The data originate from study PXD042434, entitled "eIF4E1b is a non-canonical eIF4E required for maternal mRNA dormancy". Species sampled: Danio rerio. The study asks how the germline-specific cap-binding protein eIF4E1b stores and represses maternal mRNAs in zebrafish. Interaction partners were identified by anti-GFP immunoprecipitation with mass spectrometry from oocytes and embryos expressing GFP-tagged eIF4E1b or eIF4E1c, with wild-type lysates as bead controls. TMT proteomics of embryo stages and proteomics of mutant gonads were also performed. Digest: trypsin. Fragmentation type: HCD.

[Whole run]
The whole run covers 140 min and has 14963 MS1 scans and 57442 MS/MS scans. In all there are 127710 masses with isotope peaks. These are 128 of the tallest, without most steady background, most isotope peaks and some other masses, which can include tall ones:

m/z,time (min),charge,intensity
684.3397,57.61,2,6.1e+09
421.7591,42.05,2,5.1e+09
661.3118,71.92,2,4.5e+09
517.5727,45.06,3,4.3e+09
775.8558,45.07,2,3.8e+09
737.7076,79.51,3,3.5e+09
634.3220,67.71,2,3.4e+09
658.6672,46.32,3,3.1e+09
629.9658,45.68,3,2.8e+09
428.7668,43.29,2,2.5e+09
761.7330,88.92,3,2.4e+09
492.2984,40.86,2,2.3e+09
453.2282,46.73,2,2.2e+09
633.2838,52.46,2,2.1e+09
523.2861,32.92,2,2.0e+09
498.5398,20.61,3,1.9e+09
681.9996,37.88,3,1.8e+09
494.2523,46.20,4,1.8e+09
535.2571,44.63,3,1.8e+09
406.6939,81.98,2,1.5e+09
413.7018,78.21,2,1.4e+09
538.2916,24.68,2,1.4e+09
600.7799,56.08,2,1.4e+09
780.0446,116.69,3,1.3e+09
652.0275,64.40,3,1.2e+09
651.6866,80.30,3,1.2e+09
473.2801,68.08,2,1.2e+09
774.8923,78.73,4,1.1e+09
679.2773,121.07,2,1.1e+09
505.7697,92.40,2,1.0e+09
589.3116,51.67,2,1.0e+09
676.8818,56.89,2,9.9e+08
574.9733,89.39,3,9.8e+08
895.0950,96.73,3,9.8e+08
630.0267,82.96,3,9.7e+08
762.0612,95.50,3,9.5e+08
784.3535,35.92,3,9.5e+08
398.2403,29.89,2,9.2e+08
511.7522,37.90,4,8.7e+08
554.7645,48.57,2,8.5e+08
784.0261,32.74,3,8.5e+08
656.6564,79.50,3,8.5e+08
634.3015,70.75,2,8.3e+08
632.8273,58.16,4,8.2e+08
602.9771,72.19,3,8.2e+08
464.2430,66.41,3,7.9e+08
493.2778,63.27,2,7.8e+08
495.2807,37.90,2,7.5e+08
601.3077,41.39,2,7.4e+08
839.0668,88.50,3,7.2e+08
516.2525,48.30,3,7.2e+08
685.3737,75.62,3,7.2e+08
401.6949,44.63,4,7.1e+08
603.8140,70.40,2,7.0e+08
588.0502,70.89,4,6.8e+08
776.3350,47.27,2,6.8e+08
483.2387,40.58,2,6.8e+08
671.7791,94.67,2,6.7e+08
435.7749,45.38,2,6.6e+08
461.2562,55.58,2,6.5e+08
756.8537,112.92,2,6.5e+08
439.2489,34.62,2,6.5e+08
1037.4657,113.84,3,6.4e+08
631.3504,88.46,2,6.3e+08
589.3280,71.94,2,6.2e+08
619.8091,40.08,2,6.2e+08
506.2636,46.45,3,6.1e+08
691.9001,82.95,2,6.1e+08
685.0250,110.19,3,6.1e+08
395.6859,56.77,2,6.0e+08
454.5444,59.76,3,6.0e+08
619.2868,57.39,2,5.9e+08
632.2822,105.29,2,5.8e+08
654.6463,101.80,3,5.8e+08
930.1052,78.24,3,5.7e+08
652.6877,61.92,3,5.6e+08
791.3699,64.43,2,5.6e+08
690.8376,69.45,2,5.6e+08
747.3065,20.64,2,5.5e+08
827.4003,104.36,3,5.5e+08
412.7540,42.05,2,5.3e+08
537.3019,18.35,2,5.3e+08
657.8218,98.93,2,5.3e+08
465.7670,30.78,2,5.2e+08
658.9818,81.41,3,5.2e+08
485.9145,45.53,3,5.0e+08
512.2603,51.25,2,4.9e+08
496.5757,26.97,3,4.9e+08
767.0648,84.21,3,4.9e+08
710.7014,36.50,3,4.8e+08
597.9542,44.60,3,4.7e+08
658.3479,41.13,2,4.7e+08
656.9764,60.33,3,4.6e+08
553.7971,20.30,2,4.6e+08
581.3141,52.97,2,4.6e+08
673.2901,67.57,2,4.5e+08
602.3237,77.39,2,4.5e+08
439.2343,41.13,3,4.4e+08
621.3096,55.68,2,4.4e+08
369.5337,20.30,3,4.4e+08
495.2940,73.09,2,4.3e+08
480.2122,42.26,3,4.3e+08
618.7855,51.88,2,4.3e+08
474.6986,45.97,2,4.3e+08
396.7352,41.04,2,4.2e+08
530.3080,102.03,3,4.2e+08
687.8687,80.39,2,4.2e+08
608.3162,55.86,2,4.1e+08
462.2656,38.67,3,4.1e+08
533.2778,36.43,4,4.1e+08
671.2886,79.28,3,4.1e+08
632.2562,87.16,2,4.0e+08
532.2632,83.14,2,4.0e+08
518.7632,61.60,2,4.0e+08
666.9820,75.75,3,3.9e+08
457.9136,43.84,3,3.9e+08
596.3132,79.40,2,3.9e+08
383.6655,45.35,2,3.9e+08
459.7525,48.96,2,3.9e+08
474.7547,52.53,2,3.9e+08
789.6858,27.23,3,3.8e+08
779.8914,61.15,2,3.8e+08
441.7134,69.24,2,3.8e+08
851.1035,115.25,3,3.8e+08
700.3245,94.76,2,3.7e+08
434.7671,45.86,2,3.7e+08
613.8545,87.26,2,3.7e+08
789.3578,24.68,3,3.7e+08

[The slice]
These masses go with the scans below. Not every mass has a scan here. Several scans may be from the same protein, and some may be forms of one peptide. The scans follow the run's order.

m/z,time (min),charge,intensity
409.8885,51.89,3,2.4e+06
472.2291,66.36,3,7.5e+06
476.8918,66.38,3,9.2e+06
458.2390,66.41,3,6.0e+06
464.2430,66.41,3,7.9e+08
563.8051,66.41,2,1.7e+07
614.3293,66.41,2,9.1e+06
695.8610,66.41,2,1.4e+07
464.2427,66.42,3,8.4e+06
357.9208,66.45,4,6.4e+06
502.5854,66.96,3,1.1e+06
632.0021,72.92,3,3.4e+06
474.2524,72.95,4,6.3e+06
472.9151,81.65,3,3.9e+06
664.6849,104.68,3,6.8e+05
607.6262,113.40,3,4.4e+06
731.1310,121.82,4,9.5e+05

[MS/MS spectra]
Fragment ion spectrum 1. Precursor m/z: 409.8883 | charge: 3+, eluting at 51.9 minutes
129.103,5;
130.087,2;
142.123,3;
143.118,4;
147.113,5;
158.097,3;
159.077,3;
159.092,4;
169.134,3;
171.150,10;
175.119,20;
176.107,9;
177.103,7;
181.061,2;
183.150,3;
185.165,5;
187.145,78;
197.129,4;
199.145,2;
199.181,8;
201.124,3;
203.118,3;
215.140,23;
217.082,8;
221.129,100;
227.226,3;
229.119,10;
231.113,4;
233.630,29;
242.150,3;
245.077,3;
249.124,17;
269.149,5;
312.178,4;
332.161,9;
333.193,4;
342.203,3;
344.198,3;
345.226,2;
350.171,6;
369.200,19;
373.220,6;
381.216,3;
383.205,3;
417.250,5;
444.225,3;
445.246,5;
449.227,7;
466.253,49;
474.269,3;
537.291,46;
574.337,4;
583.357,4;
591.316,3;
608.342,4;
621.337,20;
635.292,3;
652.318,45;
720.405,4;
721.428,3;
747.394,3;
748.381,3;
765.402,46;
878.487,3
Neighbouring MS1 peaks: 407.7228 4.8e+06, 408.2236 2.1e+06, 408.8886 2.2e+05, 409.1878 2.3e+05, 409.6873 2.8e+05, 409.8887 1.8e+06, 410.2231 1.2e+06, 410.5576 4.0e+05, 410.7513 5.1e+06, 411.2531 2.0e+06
Shortlist:
1. TFTIIDAPGHR (confidence 99%)
From: Elongation factor 1-alpha (eef1a1l3, Q7ZWA1)
Annotated peaks: y1 = 175.12, internal TI-CO = 187.15, internal TI-H2O = 197.13, internal ID-CO = 201.12, internal TI = 215.14, a2 = 221.13, internal ID = 229.12, b2-H2O = 231.11, y4(2+) = 233.63, b2 = 249.12, y5(2+) = 269.15, y2 = 312.18, b3-H2O = 332.16, internal IID = 342.20, b3 = 350.17, y3 = 369.20, y7(2+) = 383.21, b4-H2O = 445.25, y4-NH3 = 449.23, y4 = 466.25, y5 = 537.29, y6-NH3 = 635.29, y6 = 652.32, y7-H2O = 747.39, y7-NH3 = 748.38, y7 = 765.40, y8 = 878.49

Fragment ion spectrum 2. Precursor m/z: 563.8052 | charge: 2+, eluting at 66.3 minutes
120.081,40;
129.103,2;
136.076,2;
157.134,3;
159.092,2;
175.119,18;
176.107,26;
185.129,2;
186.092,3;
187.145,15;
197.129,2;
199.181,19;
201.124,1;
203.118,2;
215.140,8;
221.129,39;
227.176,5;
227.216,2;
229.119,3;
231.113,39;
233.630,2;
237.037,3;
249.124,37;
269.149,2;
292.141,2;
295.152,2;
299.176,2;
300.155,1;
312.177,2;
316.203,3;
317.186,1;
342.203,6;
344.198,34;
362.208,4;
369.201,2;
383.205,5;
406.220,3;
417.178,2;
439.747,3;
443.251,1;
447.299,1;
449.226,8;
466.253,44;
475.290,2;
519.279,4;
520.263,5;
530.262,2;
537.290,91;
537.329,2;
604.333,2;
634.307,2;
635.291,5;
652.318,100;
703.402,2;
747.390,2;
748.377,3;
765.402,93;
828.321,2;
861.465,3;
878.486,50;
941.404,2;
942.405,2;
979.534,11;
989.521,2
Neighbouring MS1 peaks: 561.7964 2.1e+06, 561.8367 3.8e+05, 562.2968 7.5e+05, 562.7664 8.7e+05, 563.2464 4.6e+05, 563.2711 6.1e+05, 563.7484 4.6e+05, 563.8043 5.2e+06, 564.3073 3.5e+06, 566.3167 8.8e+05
Against scan 1, the neutral mass is about 101.05 Da lighter. The peaks in common include scan 1's y3, y4, y5, y5(2+), y6, y7, y7(2+) and y8. Shifted by that mass: scan 1's b3 to 249.12 (b2 here).
Shortlist:
1. FTIIDAPGHR (confidence 99%)
From: Elongation factor 1-alpha (eef1a1l3, Q7ZWA1)
Annotated peaks: immonium F = 120.08, y1 = 175.12, internal TI-CO = 187.15, internal TI-H2O = 197.13, internal II-CO = 199.18, internal ID-CO = 201.12, internal TI = 215.14, a2 = 221.13, internal II = 227.18, internal ID = 229.12, b2-H2O = 231.11, b2 = 249.12, y5(2+) = 269.15, internal PGH = 292.14, y2-NH3 = 295.15, internal IDA = 300.16, y2 = 312.18, internal IID = 342.20, b3-H2O = 344.20, b3 = 362.21, y3 = 369.20, y7(2+) = 383.21, y8(2+) = 439.75, internal TIID = 443.25, a4 = 447.30, y4-NH3 = 449.23, y4 = 466.25, b4 = 475.29, y5-NH3 = 520.26, y5 = 537.29, y6-H2O = 634.31, y6-NH3 = 635.29, y6 = 652.32, y7-H2O = 747.39, y7-NH3 = 748.38, y7 = 765.40, y8-NH3 = 861.47, y8 = 878.49, y9 = 979.53

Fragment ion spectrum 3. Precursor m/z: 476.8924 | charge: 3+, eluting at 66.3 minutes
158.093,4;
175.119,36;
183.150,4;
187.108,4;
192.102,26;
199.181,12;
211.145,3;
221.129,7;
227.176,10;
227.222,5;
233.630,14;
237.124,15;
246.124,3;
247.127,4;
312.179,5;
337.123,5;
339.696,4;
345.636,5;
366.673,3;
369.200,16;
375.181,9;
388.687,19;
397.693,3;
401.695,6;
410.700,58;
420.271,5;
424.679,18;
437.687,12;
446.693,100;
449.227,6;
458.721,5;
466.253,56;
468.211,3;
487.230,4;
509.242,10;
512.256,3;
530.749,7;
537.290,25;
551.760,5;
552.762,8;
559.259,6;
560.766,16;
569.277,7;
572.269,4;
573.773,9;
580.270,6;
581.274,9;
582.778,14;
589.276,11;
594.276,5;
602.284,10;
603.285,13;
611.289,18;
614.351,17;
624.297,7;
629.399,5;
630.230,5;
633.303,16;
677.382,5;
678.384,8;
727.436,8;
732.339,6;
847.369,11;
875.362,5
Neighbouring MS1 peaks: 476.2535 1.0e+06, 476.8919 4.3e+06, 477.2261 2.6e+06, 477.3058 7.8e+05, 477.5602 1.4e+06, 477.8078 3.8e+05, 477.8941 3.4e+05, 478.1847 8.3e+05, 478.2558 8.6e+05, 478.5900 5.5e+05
Compared with scan 1, the neutral mass is about 201.01 Da heavier. Recurring here: that scan's y1, y2, y3, y4, y4(2+) and y5.
Shortlist:
1. YTFTIIDAPGHR + a calcium ion in place of two protons (+37.947 Da) (site open) (confidence 90%)
From: Elongation factor 1-alpha (eef1a1l3, Q7ZWA1)
Annotated peaks: y1-NH3 = 158.09, y1 = 175.12, y4(2+) = 233.63, a2 = 237.12, y2 = 312.18, y6-NH3(2+) = 337.12, y6(2+) = 345.64, y3 = 369.20, y4-NH3 = 449.23, y8(2+) = 458.72, y4 = 466.25, y9(2+) = 509.24, y5 = 537.29, y10-H2O(2+) = 573.77, y10(2+) = 582.78, y11-H2O(2+) = 624.30, y11(2+) = 633.30

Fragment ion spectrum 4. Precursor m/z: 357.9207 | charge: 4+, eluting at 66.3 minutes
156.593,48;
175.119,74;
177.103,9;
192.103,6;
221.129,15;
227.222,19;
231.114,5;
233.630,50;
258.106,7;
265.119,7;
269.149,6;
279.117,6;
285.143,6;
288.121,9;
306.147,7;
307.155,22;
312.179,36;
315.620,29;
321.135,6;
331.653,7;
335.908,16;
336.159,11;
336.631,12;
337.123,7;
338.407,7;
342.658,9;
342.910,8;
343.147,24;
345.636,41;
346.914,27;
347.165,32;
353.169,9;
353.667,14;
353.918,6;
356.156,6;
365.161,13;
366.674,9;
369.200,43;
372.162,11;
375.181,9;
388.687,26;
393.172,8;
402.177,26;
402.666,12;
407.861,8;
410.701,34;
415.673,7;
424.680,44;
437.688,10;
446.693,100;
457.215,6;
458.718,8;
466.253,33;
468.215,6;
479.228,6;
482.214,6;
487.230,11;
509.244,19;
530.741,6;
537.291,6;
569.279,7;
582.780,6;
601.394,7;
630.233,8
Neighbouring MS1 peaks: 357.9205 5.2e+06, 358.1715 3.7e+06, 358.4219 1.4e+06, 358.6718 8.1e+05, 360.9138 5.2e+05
The same neutral mass as scan 3, at another charge and at about the same time. The peaks in common include that scan's y3, y4, y4(2+), y5, y6(2+), y8(2+), y9(2+) and y10(2+).
Shortlist:
1. YTFTIIDAPGHR + a calcium ion in place of two protons (+37.947 Da) (site open) (confidence 90%)
From: Elongation factor 1-alpha (eef1a1l3, Q7ZWA1)
Annotated peaks: y2(2+) = 156.59, y1 = 175.12, y4(2+) = 233.63, b2 = 265.12, y5(2+) = 269.15, y8(3+) = 306.15, y2 = 312.18, y6-H2O(2+) = 336.63, y6-NH3(2+) = 337.12, y6(2+) = 345.64, precursor-NH3(4+) = 353.67, precursor-NH3(4+) iso1 = 353.92, y3 = 369.20, y7-H2O(2+) = 393.17, y7(2+) = 402.18, y8(2+) = 458.72, y4 = 466.25, y9(2+) = 509.24, y5 = 537.29, y10(2+) = 582.78

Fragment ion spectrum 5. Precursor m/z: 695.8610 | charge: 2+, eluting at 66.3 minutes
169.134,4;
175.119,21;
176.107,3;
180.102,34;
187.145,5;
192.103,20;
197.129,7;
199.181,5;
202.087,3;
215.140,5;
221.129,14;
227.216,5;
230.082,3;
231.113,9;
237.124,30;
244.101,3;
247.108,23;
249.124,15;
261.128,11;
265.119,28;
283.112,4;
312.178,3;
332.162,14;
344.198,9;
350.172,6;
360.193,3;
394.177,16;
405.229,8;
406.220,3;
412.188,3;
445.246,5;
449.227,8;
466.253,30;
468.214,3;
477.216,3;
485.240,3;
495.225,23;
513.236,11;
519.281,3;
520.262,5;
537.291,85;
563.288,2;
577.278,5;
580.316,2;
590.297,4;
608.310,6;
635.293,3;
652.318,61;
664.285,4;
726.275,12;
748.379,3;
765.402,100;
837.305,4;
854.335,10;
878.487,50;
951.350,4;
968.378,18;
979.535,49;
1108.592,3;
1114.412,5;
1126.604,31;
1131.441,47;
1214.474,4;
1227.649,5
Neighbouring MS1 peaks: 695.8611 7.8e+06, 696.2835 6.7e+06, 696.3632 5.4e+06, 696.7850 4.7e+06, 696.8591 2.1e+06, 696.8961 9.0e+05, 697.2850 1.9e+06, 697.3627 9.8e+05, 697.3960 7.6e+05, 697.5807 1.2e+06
Relative to scan 4, this peptide measures about 37.95 Da lighter. Recurring here: that scan's b2, y1, y2, y4 and y5.
Shortlist:
1. YTFTIIDAPGHR (confidence 99%)
From: Elongation factor 1-alpha (eef1a1l3, Q7ZWA1)
Annotated peaks: y1 = 175.12, internal TI-CO = 187.15, internal TI-H2O = 197.13, internal TI = 215.14, internal TF-CO = 221.13, internal TF-H2O = 231.11, a2 = 237.12, b2-H2O = 247.11, internal TF = 249.12, b2 = 265.12, y2 = 312.18, internal TFT-H2O = 332.16, internal TFT = 350.17, b3-H2O = 394.18, b3 = 412.19, y4-NH3 = 449.23, y4 = 466.25, a4 = 485.24, b4-H2O = 495.23, b4 = 513.24, y5-NH3 = 520.26, y5 = 537.29, b5-H2O = 608.31, y6-NH3 = 635.29, y6 = 652.32, y7-NH3 = 748.38, y7 = 765.40, y8 = 878.49, y9 = 979.54, y10-H2O = 1108.59, y10 = 1126.60, y11 = 1227.65

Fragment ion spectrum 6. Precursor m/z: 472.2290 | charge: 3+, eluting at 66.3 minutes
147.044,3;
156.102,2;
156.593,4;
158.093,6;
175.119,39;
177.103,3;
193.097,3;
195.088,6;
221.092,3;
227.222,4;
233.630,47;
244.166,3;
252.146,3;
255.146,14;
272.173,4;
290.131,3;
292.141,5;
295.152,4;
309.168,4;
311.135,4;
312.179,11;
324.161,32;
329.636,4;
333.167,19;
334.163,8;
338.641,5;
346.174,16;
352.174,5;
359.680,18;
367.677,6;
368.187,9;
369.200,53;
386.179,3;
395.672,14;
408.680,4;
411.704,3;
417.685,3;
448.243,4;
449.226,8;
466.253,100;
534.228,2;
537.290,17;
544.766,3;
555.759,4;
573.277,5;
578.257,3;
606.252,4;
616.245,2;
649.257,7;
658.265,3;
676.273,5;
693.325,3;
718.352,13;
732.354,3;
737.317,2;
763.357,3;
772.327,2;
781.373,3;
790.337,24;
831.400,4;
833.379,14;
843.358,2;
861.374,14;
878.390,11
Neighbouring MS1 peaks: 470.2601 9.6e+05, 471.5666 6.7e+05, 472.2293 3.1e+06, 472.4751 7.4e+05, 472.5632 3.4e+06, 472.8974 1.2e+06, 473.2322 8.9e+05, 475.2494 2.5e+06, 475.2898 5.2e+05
Compared with scan 5, the neutral mass is about 23.96 Da heavier. Shared peaks include scan 5's y1, y2, y4 and y5. Moved by the same mass: that scan's y6 to 676.27.
Shortlist:
1. YTFTIIDAPGHR, carrying an aluminium ion in place of three protons (+23.958 Da) at an undetermined site (confidence 90%)
From: Elongation factor 1-alpha (eef1a1l3, Q7ZWA1)
Annotated peaks: y2(2+) = 156.59, y1-NH3 = 158.09, y1 = 175.12, internal GH = 195.09, y4(2+) = 233.63, internal PGH = 292.14, y2-NH3 = 295.15, y2 = 312.18, y6-H2O(2+) = 329.64, y6(2+) = 338.64, y3-NH3 = 352.17, y3 = 369.20, y7-H2O(2+) = 386.18, y4-H2O = 448.24, y4-NH3 = 449.23, y4 = 466.25, y5 = 537.29, y6-H2O = 658.27, y6 = 676.27, y7-NH3 = 772.33, b7 = 878.39

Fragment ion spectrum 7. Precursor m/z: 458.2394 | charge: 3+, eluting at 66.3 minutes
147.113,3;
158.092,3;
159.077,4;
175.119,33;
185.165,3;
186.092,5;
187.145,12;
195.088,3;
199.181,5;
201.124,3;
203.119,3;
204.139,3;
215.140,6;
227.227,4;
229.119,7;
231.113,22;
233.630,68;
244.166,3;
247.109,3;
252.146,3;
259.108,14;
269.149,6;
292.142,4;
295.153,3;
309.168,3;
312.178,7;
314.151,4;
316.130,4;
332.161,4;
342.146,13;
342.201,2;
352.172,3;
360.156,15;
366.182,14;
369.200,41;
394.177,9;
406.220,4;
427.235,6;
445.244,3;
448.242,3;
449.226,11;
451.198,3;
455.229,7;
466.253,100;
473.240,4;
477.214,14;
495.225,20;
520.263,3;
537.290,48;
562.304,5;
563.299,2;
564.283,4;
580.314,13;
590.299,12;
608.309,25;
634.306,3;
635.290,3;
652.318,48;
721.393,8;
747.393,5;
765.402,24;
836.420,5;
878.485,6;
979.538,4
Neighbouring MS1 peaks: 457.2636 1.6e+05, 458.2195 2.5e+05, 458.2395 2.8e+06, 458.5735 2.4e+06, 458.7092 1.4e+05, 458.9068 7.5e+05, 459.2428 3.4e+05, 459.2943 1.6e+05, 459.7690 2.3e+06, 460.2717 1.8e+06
Relative to scan 5, this peptide measures about 18.01 Da lighter. The peaks in common include scan 5's y1, y2, y4, y5, y6, y7, y8 and y9. Shifted by that mass: scan 5's b2 to 247.11, b3 to 394.18, b4 to 495.23.
Shortlist:
1. YT(-h2o)FTIIDAPGHR (confidence 75%)
2. YTFT(-h2o)IIDAPGHR (confidence 10%)
From: Elongation factor 1-alpha (eef1a1l3, Q7ZWA1)
Annotated peaks (first sequence): y1-NH3 = 158.09, y1 = 175.12, internal TI-CO = 187.15, internal GH = 195.09, internal ID-CO = 201.12, internal T(-h2o)F-CO = 203.12, internal TI = 215.14, internal ID = 229.12, internal T(-h2o)F = 231.11, y4(2+) = 233.63, b2 = 247.11, y5(2+) = 269.15, internal PGH = 292.14, y2-NH3 = 295.15, y2 = 312.18, internal T(-h2o)FT-H2O = 314.15, internal T(-h2o)FT = 332.16, internal IID = 342.20, y3-NH3 = 352.17, a3 = 366.18, y3 = 369.20, b3 = 394.18, internal T(-h2o)FTI = 445.24, y4-H2O = 448.24, y4-NH3 = 449.23, y4 = 466.25, b4-H2O = 477.21, b4 = 495.23, y5-NH3 = 520.26, y5 = 537.29, a5 = 580.31, b5-H2O = 590.30, b5 = 608.31, y6-H2O = 634.31, y6-NH3 = 635.29, y6 = 652.32, b6 = 721.39, y7-H2O = 747.39, y7 = 765.40, b7 = 836.42, y8 = 878.49, y9 = 979.54

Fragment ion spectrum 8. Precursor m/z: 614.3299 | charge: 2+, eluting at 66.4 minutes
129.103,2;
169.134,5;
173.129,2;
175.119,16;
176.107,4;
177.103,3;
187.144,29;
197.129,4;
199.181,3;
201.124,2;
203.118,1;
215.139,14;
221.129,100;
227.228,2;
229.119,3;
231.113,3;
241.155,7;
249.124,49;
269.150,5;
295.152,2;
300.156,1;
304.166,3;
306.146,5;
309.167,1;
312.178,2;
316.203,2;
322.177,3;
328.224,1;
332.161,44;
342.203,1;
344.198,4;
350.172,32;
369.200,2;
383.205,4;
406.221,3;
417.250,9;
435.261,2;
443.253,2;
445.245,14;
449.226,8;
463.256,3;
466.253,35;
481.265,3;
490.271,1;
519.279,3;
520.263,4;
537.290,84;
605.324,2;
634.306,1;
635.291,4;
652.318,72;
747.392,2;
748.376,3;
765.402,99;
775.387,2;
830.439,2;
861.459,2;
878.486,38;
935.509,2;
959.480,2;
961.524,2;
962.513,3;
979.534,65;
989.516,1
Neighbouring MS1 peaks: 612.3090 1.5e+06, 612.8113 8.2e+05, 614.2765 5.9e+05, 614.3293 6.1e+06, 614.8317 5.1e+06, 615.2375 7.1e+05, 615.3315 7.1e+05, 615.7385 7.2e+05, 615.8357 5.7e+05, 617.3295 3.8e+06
Same neutral mass as scan 1, in a different charge state, but 15 min later. Shared peaks include scan 1's y3, y4, y5, y5(2+), y6, y7, y7(2+) and y8.
Shortlist:
1. TFTIIDAPGHR (confidence 99%)
From: Elongation factor 1-alpha (eef1a1l3, Q7ZWA1)
Annotated peaks: y1 = 175.12, internal TI-CO = 187.14, internal TI-H2O = 197.13, internal ID-CO = 201.12, internal TI = 215.14, a2 = 221.13, internal ID = 229.12, b2-H2O = 231.11, b2 = 249.12, y5(2+) = 269.15, y2-NH3 = 295.15, internal IDA = 300.16, y2 = 312.18, a3 = 322.18, internal TII = 328.22, b3-H2O = 332.16, internal IID = 342.20, b3 = 350.17, y3 = 369.20, y7(2+) = 383.21, a4 = 435.26, internal TIID = 443.25, b4-H2O = 445.25, y4-NH3 = 449.23, b4 = 463.26, y4 = 466.25, y9-H2O(2+) = 481.27, y9(2+) = 490.27, y5-NH3 = 520.26, y5 = 537.29, precursor-H2O(2+) = 605.32, y6-H2O = 634.31, y6-NH3 = 635.29, y6 = 652.32, y7-H2O = 747.39, y7-NH3 = 748.38, y7 = 765.40, y8-NH3 = 861.46, y8 = 878.49, y9-H2O = 961.52, y9-NH3 = 962.51, y9 = 979.53

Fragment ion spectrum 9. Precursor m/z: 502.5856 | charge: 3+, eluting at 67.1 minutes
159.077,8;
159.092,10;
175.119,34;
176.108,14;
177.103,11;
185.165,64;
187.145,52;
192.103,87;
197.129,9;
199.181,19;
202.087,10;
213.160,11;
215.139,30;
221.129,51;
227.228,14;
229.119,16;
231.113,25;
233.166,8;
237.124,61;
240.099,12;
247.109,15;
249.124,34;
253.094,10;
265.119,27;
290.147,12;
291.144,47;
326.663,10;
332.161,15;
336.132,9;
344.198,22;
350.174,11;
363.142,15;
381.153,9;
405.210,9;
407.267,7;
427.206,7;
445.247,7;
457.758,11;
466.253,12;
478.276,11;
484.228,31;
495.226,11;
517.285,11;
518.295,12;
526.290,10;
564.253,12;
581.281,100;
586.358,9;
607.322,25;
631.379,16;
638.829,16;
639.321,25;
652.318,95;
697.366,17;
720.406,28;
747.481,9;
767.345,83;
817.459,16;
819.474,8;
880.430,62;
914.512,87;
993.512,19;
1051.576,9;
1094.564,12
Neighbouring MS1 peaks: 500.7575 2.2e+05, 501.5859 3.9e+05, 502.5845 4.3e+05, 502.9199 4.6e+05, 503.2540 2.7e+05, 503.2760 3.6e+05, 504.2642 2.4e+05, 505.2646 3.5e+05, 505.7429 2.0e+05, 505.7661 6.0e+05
Against scan 5, this peptide measures about 115.03 Da heavier. Recurring here: that scan's b2. Moved by the same mass: scan 5's y1 to 290.15 (y2 here), y2 to 427.21 (y3 here), y4 to 581.28 (y5 here), y5 to 652.32 (y6 here), y6 to 767.35 (y7 here).
Shortlist:
1. YTFTIIDAPGHRD (confidence 99%)
From: Elongation factor 1-alpha (eef1a1l3, Q7ZWA1)
Annotated peaks: a2 = 237.12, b2-H2O = 247.11, b2 = 265.12, y2 = 290.15, y5(2+) = 291.14, y6(2+) = 326.66, internal TFT-H2O = 332.16, internal TFT = 350.17, y3 = 427.21, y4 = 484.23, b4-H2O = 495.23, y5-NH3 = 564.25, y5 = 581.28, y6 = 652.32, y7 = 767.35, y8 = 880.43, y9 = 993.51, y10 = 1094.56

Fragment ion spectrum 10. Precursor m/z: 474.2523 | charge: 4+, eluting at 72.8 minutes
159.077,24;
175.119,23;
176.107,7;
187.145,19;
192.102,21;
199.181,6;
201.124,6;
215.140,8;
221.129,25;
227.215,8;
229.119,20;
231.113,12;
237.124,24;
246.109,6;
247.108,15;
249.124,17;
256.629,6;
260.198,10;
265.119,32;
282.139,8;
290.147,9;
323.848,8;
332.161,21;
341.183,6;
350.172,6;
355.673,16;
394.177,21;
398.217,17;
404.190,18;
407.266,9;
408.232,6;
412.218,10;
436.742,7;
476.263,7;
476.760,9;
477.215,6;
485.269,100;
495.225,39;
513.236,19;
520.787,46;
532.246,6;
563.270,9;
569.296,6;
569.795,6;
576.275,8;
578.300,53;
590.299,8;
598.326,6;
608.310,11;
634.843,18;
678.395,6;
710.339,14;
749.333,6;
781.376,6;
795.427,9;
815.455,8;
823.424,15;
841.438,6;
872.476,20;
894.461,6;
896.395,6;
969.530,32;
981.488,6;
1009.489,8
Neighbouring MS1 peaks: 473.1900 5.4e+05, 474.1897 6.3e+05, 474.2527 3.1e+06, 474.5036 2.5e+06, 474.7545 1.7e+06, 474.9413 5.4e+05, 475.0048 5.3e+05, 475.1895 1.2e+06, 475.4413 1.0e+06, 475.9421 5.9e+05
Relative to scan 9, the neutral mass is about 388.25 Da heavier. Shared peaks include scan 9's b2. Moved by the same mass, divided by the ion's charge: that scan's y2 to 678.40 (y5 here), y3 to 815.46 (y6 here), y4 to 872.48 (y7 here), y5 to 969.53 (y8 here), y5(2+) to 485.27 (y8(2+) here).
Shortlist:
1. YTFTIIDAPGHRDFIK (confidence 99%)
From: Elongation factor 1-alpha (eef1a1l3, Q7ZWA1)
Annotated peaks: internal TI-CO = 187.15, internal ID-CO = 201.12, internal TI = 215.14, internal TF-CO = 221.13, internal ID = 229.12, internal TF-H2O = 231.11, a2 = 237.12, b2-H2O = 247.11, internal TF = 249.12, y2 = 260.20, b2 = 265.12, y8(3+) = 323.85, internal TFT-H2O = 332.16, internal TFT = 350.17, b3-H2O = 394.18, y3 = 407.27, y6(2+) = 408.23, y7(2+) = 436.74, y8-H2O(2+) = 476.26, y8-NH3(2+) = 476.76, y8(2+) = 485.27, b4-H2O = 495.23, b4 = 513.24, y9(2+) = 520.79, internal PGHRD = 563.27, y10-H2O(2+) = 569.30, y10-H2O(2+) iso1 = 569.80, y10(2+) = 578.30, b5-H2O = 608.31, y11(2+) = 634.84, y5 = 678.40, internal PGHRDF = 710.34, y6 = 815.46, y7 = 872.48, y8 = 969.53

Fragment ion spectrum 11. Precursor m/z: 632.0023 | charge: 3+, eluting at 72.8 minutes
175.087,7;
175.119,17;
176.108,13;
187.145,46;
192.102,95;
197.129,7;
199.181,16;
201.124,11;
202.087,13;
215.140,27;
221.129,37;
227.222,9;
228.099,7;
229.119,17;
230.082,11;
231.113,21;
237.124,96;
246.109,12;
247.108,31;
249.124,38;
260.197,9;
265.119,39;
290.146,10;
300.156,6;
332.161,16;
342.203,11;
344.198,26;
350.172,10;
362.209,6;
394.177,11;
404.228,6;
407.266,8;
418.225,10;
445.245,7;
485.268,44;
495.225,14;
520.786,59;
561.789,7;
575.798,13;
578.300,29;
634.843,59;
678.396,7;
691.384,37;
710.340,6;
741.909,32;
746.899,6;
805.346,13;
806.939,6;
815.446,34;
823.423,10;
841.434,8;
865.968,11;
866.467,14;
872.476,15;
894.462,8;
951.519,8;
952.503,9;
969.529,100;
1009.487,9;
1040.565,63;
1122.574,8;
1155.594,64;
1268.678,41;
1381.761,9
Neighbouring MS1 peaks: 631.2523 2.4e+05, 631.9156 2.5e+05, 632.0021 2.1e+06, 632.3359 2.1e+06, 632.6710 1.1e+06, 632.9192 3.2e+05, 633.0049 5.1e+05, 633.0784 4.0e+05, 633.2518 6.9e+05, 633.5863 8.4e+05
Same neutral mass as scan 10, in a different charge state and at about the same time. Recurring here: that scan's y3, y5, y7, y8, y8(2+), y9(2+), y10(2+) and y11(2+).
Shortlist:
1. YTFTIIDAPGHRDFIK (confidence 99%)
From: Elongation factor 1-alpha (eef1a1l3, Q7ZWA1)
Annotated peaks: internal TI-CO = 187.15, internal TI-H2O = 197.13, internal ID-CO = 201.12, internal TI = 215.14, internal TF-CO = 221.13, internal ID = 229.12, internal TF-H2O = 231.11, a2 = 237.12, b2-H2O = 247.11, internal TF = 249.12, y2 = 260.20, b2 = 265.12, internal IDA = 300.16, internal TFT-H2O = 332.16, internal IID = 342.20, internal FTI-H2O = 344.20, internal TFT = 350.17, internal FTI = 362.21, b3-H2O = 394.18, y3 = 407.27, y8(2+) = 485.27, b4-H2O = 495.23, y9(2+) = 520.79, y10(2+) = 578.30, y11(2+) = 634.84, y5 = 678.40, y12(2+) = 691.38, internal PGHRDF = 710.34, y13(2+) = 741.91, y15(2+) = 865.97, y15(2+) iso1 = 866.47, y7 = 872.48, y8-H2O = 951.52, y8-NH3 = 952.50, y8 = 969.53, y9 = 1040.57, y10 = 1155.59, y11 = 1268.68, y12 = 1381.76

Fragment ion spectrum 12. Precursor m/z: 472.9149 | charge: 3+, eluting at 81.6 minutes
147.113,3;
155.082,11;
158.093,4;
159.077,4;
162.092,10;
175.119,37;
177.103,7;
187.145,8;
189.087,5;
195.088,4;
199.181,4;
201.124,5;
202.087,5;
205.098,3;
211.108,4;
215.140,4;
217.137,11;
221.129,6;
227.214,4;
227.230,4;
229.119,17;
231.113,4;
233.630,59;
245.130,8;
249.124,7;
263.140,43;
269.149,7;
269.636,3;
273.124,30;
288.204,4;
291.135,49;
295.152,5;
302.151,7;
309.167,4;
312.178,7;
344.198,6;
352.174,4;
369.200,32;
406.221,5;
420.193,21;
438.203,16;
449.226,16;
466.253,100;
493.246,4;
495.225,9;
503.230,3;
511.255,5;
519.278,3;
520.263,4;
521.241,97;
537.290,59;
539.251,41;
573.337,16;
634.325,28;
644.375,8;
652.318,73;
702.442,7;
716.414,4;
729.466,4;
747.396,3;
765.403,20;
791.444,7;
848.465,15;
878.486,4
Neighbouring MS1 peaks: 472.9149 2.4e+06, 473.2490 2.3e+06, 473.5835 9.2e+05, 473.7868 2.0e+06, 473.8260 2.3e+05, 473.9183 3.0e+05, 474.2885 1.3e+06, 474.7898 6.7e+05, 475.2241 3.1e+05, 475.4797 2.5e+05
Against scan 5, the neutral mass is about 26.02 Da heavier. Shared peaks include scan 5's y1, y2, y4, y5, y6, y7 and y8. Shifted by that mass: that scan's b2 to 291.14, b3 to 438.20, b4 to 539.25.
Shortlist:
1. (+26)-YTFTIIDAPGHR (confidence 90%)
From: Elongation factor 1-alpha (eef1a1l3, Q7ZWA1)
Annotated peaks: internal PG = 155.08, y1-NH3 = 158.09, a1 = 162.09, y1 = 175.12, internal TI-CO = 187.15, internal GH = 195.09, internal ID-CO = 201.12, internal TI = 215.14, internal TF-CO = 221.13, internal ID = 229.12, internal TF-H2O = 231.11, y4(2+) = 233.63, internal TF = 249.12, a2 = 263.14, y5(2+) = 269.15, b2-H2O = 273.12, b2 = 291.14, y2-NH3 = 295.15, y2 = 312.18, y3-NH3 = 352.17, y3 = 369.20, b3-H2O = 420.19, b3 = 438.20, y4-NH3 = 449.23, y4 = 466.25, a4 = 511.26, y5-NH3 = 520.26, b4-H2O = 521.24, y5 = 537.29, b4 = 539.25, b5-H2O = 634.33, y6 = 652.32, y7 = 765.40, y8 = 878.49

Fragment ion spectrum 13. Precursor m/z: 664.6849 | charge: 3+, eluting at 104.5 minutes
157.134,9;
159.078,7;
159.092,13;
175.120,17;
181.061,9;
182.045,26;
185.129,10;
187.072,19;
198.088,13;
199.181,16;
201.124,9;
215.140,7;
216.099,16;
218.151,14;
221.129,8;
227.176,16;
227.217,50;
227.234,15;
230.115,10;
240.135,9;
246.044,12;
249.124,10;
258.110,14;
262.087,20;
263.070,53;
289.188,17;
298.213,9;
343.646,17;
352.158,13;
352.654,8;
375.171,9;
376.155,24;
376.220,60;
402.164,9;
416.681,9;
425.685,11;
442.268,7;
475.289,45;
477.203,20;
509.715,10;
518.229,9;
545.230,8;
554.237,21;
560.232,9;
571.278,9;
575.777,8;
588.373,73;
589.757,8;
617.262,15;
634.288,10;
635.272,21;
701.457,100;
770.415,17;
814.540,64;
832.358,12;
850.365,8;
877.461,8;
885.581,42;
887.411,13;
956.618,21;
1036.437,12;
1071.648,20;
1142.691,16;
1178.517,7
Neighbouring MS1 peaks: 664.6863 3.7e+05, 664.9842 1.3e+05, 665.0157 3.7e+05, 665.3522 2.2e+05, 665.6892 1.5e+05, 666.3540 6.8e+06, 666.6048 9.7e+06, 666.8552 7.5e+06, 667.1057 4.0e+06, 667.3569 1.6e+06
Shortlist:
1. N(deam)M(ox)ITGTSQADAALLIVSAAK (confidence 99%)
From: Elongation factor 1-alpha (eef1a1l3, Q7ZWA1)
Annotated peaks: internal AL-CO = 157.13, internal TG = 159.08, internal AL = 185.13, internal AD = 187.07, internal SQ-H2O = 198.09, internal LL-CO = 199.18, y2-NH3 = 201.12, internal IT = 215.14, internal SQ = 216.10, y2 = 218.15, internal LL = 227.18, internal SAA = 230.12, b2-NH3 = 246.04, internal ADA = 258.11, b2 = 263.07, y3 = 289.19, internal ALL = 298.21, b3 = 376.16, y4 = 376.22, internal SQAD = 402.16, y5 = 475.29, b4 = 477.20, b6-CH4SO = 571.28, y6 = 588.37, b6-H2O = 617.26, b6 = 635.27, y7 = 701.46, y8 = 814.54, b8-H2O = 832.36, b8 = 850.37, y9 = 885.58, y10 = 956.62, b10 = 1036.44, y11 = 1071.65, y12 = 1142.69

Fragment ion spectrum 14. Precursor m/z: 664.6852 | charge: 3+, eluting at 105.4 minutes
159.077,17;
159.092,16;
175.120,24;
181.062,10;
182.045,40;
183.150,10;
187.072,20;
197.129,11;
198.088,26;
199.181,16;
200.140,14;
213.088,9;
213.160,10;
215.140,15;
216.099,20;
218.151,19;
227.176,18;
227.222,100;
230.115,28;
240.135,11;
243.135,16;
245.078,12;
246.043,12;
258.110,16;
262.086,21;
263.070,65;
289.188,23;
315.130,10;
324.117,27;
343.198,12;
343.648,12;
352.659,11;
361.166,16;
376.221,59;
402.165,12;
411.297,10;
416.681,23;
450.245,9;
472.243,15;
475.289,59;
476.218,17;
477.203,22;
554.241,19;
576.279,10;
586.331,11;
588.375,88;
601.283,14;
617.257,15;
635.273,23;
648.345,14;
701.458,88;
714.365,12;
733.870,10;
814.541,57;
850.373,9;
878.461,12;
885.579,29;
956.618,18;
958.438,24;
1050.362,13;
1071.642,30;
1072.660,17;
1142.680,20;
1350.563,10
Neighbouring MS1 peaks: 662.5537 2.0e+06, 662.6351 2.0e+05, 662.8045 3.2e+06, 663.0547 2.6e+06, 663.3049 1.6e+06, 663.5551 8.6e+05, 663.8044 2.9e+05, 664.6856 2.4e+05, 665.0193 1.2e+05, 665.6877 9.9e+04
The same precursor as scan 13. The peaks in common include scan 13's y5, y6, y7, y8, y9, y10, y11 and y12.
Shortlist:
1. N(deam)M(ox)ITGTSQADAALLIVSAAK (confidence 98%)
From: Elongation factor 1-alpha (eef1a1l3, Q7ZWA1)
Annotated peaks: internal TG = 159.08, internal AD = 187.07, internal IT-H2O = 197.13, internal SQ-H2O = 198.09, internal LL-CO = 199.18, y2-H2O = 200.14, internal IV = 213.16, internal IT = 215.14, internal SQ = 216.10, y2 = 218.15, internal LL = 227.18, internal SAA = 230.12, b2-NH3 = 246.04, internal ADA = 258.11, b2 = 263.07, y3 = 289.19, internal QAD = 315.13, y4 = 376.22, internal SQAD = 402.17, internal ALLI = 411.30, y5 = 475.29, b4 = 477.20, y6 = 588.38, b6-H2O = 617.26, b6 = 635.27, y7 = 701.46, y8 = 814.54, y9 = 885.58, y10 = 956.62, y11 = 1071.64, y12 = 1142.68

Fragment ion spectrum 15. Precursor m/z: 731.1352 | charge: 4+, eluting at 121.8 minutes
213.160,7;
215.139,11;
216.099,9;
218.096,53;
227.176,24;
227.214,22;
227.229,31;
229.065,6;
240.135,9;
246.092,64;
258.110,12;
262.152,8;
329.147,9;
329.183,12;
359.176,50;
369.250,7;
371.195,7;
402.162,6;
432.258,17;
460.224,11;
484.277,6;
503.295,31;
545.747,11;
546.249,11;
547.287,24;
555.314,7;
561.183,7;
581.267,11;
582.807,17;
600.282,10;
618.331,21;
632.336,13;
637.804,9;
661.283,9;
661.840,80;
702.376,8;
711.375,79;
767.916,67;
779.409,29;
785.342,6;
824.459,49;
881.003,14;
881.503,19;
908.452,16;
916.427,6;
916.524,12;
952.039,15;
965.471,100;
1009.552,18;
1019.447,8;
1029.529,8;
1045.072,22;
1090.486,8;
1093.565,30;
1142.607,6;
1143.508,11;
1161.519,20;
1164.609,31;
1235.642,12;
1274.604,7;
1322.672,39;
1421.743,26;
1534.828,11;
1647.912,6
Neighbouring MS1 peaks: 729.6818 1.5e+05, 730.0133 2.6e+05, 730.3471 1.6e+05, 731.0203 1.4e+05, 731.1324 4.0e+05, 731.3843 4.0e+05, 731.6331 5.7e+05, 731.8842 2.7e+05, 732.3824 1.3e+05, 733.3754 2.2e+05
Shortlist:
1. NMITGTSQADAALLIVSAAKGEFEAGISR (confidence 99%)
From: Elongation factor 1-alpha (eef1a1l3, Q7ZWA1)
Annotated peaks: internal IV = 213.16, internal IT = 215.14, internal SQ = 216.10, a2 = 218.10, internal LL = 227.18, b2-NH3 = 229.07, b2 = 246.09, internal ADA = 258.11, y2 = 262.15, internal ADAA = 329.15, internal VSAA = 329.18, b3 = 359.18, internal AALL = 369.25, internal DAAL = 371.20, internal SQAD = 402.16, y4 = 432.26, b4 = 460.22, y5 = 503.30, y10(2+) = 547.29, y11(2+) = 582.81, b6-H2O = 600.28, y12(2+) = 618.33, y6 = 632.34, y13(2+) = 661.84, y14-H2O(2+) = 702.38, y14(2+) = 711.38, y15(2+) = 767.92, y7 = 779.41, y16(2+) = 824.46, y17(2+) = 881.00, y17(2+) iso1 = 881.50, y8 = 908.45, y18(2+) = 916.52, y19(2+) = 952.04, y9 = 965.47, y20(2+) = 1009.55, b10 = 1019.45, y21(2+) = 1045.07, b11 = 1090.49, y10 = 1093.57, b12-H2O = 1143.51, b12 = 1161.52, y11 = 1164.61, y12 = 1235.64, b13 = 1274.60, y13 = 1322.67, y14 = 1421.74, y15 = 1534.83, y16 = 1647.91

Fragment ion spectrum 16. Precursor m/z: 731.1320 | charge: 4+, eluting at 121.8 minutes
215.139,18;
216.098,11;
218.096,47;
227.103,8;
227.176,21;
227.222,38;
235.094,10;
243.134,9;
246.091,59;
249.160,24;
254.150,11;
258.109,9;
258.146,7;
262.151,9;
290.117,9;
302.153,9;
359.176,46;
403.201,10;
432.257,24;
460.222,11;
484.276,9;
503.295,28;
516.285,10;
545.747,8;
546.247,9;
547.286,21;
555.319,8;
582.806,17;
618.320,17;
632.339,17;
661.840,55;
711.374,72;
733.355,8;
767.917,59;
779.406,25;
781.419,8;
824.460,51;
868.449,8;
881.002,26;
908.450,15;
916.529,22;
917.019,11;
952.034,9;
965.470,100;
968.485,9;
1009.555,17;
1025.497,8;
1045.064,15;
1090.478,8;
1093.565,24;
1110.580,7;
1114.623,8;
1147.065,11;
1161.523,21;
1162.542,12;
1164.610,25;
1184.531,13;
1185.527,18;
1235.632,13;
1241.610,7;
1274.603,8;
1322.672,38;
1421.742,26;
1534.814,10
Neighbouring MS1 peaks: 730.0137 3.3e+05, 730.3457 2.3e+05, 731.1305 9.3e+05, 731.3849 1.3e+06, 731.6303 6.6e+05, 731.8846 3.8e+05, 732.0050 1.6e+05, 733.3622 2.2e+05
Same precursor as scan 15 and at about the same time. Recurring here: that scan's y14(2+), y15, y15(2+), y16(2+), y17(2+), y19(2+), y20(2+) and y21(2+).
Shortlist:
1. NMITGTSQADAALLIVSAAKGEFEAGISR (confidence 99%)
From: Elongation factor 1-alpha (eef1a1l3, Q7ZWA1)
Annotated peaks: internal IT = 215.14, internal SQ = 216.10, a2 = 218.10, internal LL = 227.18, b2 = 246.09, internal ADA = 258.11, internal VSA = 258.15, y2 = 262.15, b3 = 359.18, internal MITG = 403.20, y4 = 432.26, b4 = 460.22, y5 = 503.30, y10(2+) = 547.29, y11(2+) = 582.81, y12(2+) = 618.32, y6 = 632.34, y13(2+) = 661.84, y14(2+) = 711.37, y15(2+) = 767.92, y7 = 779.41, y16(2+) = 824.46, y17(2+) = 881.00, y8 = 908.45, y19(2+) = 952.03, y9 = 965.47, y20(2+) = 1009.56, y21(2+) = 1045.06, b11 = 1090.48, y10 = 1093.57, b12 = 1161.52, y11 = 1164.61, y12 = 1235.63, b13 = 1274.60, y13 = 1322.67, y14 = 1421.74, y15 = 1534.81

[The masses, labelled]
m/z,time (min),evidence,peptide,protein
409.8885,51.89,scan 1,TFTIIDAPGHR,eef1a1l3
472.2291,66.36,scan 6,YTFTIIDAPGHR + an aluminium ion in place of three protons (+23.958 Da) (site open),eef1a1l3
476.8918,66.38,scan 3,"YTFTIIDAPGHR and a calcium ion in place of two protons (+37.947 Da), position not fixed by the fragments",eef1a1l3
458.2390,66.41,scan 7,YT(-h2o)FTIIDAPGHR (site uncertain),eef1a1l3
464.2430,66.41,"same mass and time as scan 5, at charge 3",YTFTIIDAPGHR,eef1a1l3
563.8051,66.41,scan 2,FTIIDAPGHR,eef1a1l3
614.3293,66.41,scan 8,TFTIIDAPGHR,eef1a1l3
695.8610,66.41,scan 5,YTFTIIDAPGHR,eef1a1l3
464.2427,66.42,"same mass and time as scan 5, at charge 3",YTFTIIDAPGHR,eef1a1l3
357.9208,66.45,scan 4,YTFTIIDAPGHR with a calcium ion in place of two protons (+37.947 Da) (unlocalised),eef1a1l3
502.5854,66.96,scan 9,YTFTIIDAPGHRD,eef1a1l3
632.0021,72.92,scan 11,YTFTIIDAPGHRDFIK,eef1a1l3
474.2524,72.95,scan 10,YTFTIIDAPGHRDFIK,eef1a1l3
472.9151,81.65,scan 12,(+26)-YTFTIIDAPGHR,eef1a1l3
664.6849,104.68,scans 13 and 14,N(deam)M(ox)ITGTSQADAALLIVSAAK,eef1a1l3
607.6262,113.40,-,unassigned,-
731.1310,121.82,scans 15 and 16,NMITGTSQADAALLIVSAAKGEFEAGISR,eef1a1l3

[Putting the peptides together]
- Scans 1, 2, 3, 4, 5, 6, 7, 8, 9, 10, 11, 12, 13, 14, 15 and 16: 7 peptides of Elongation factor 1-alpha (eef1a1l3, Q7ZWA1). These scans cover residues 110-154 of its 483 residues.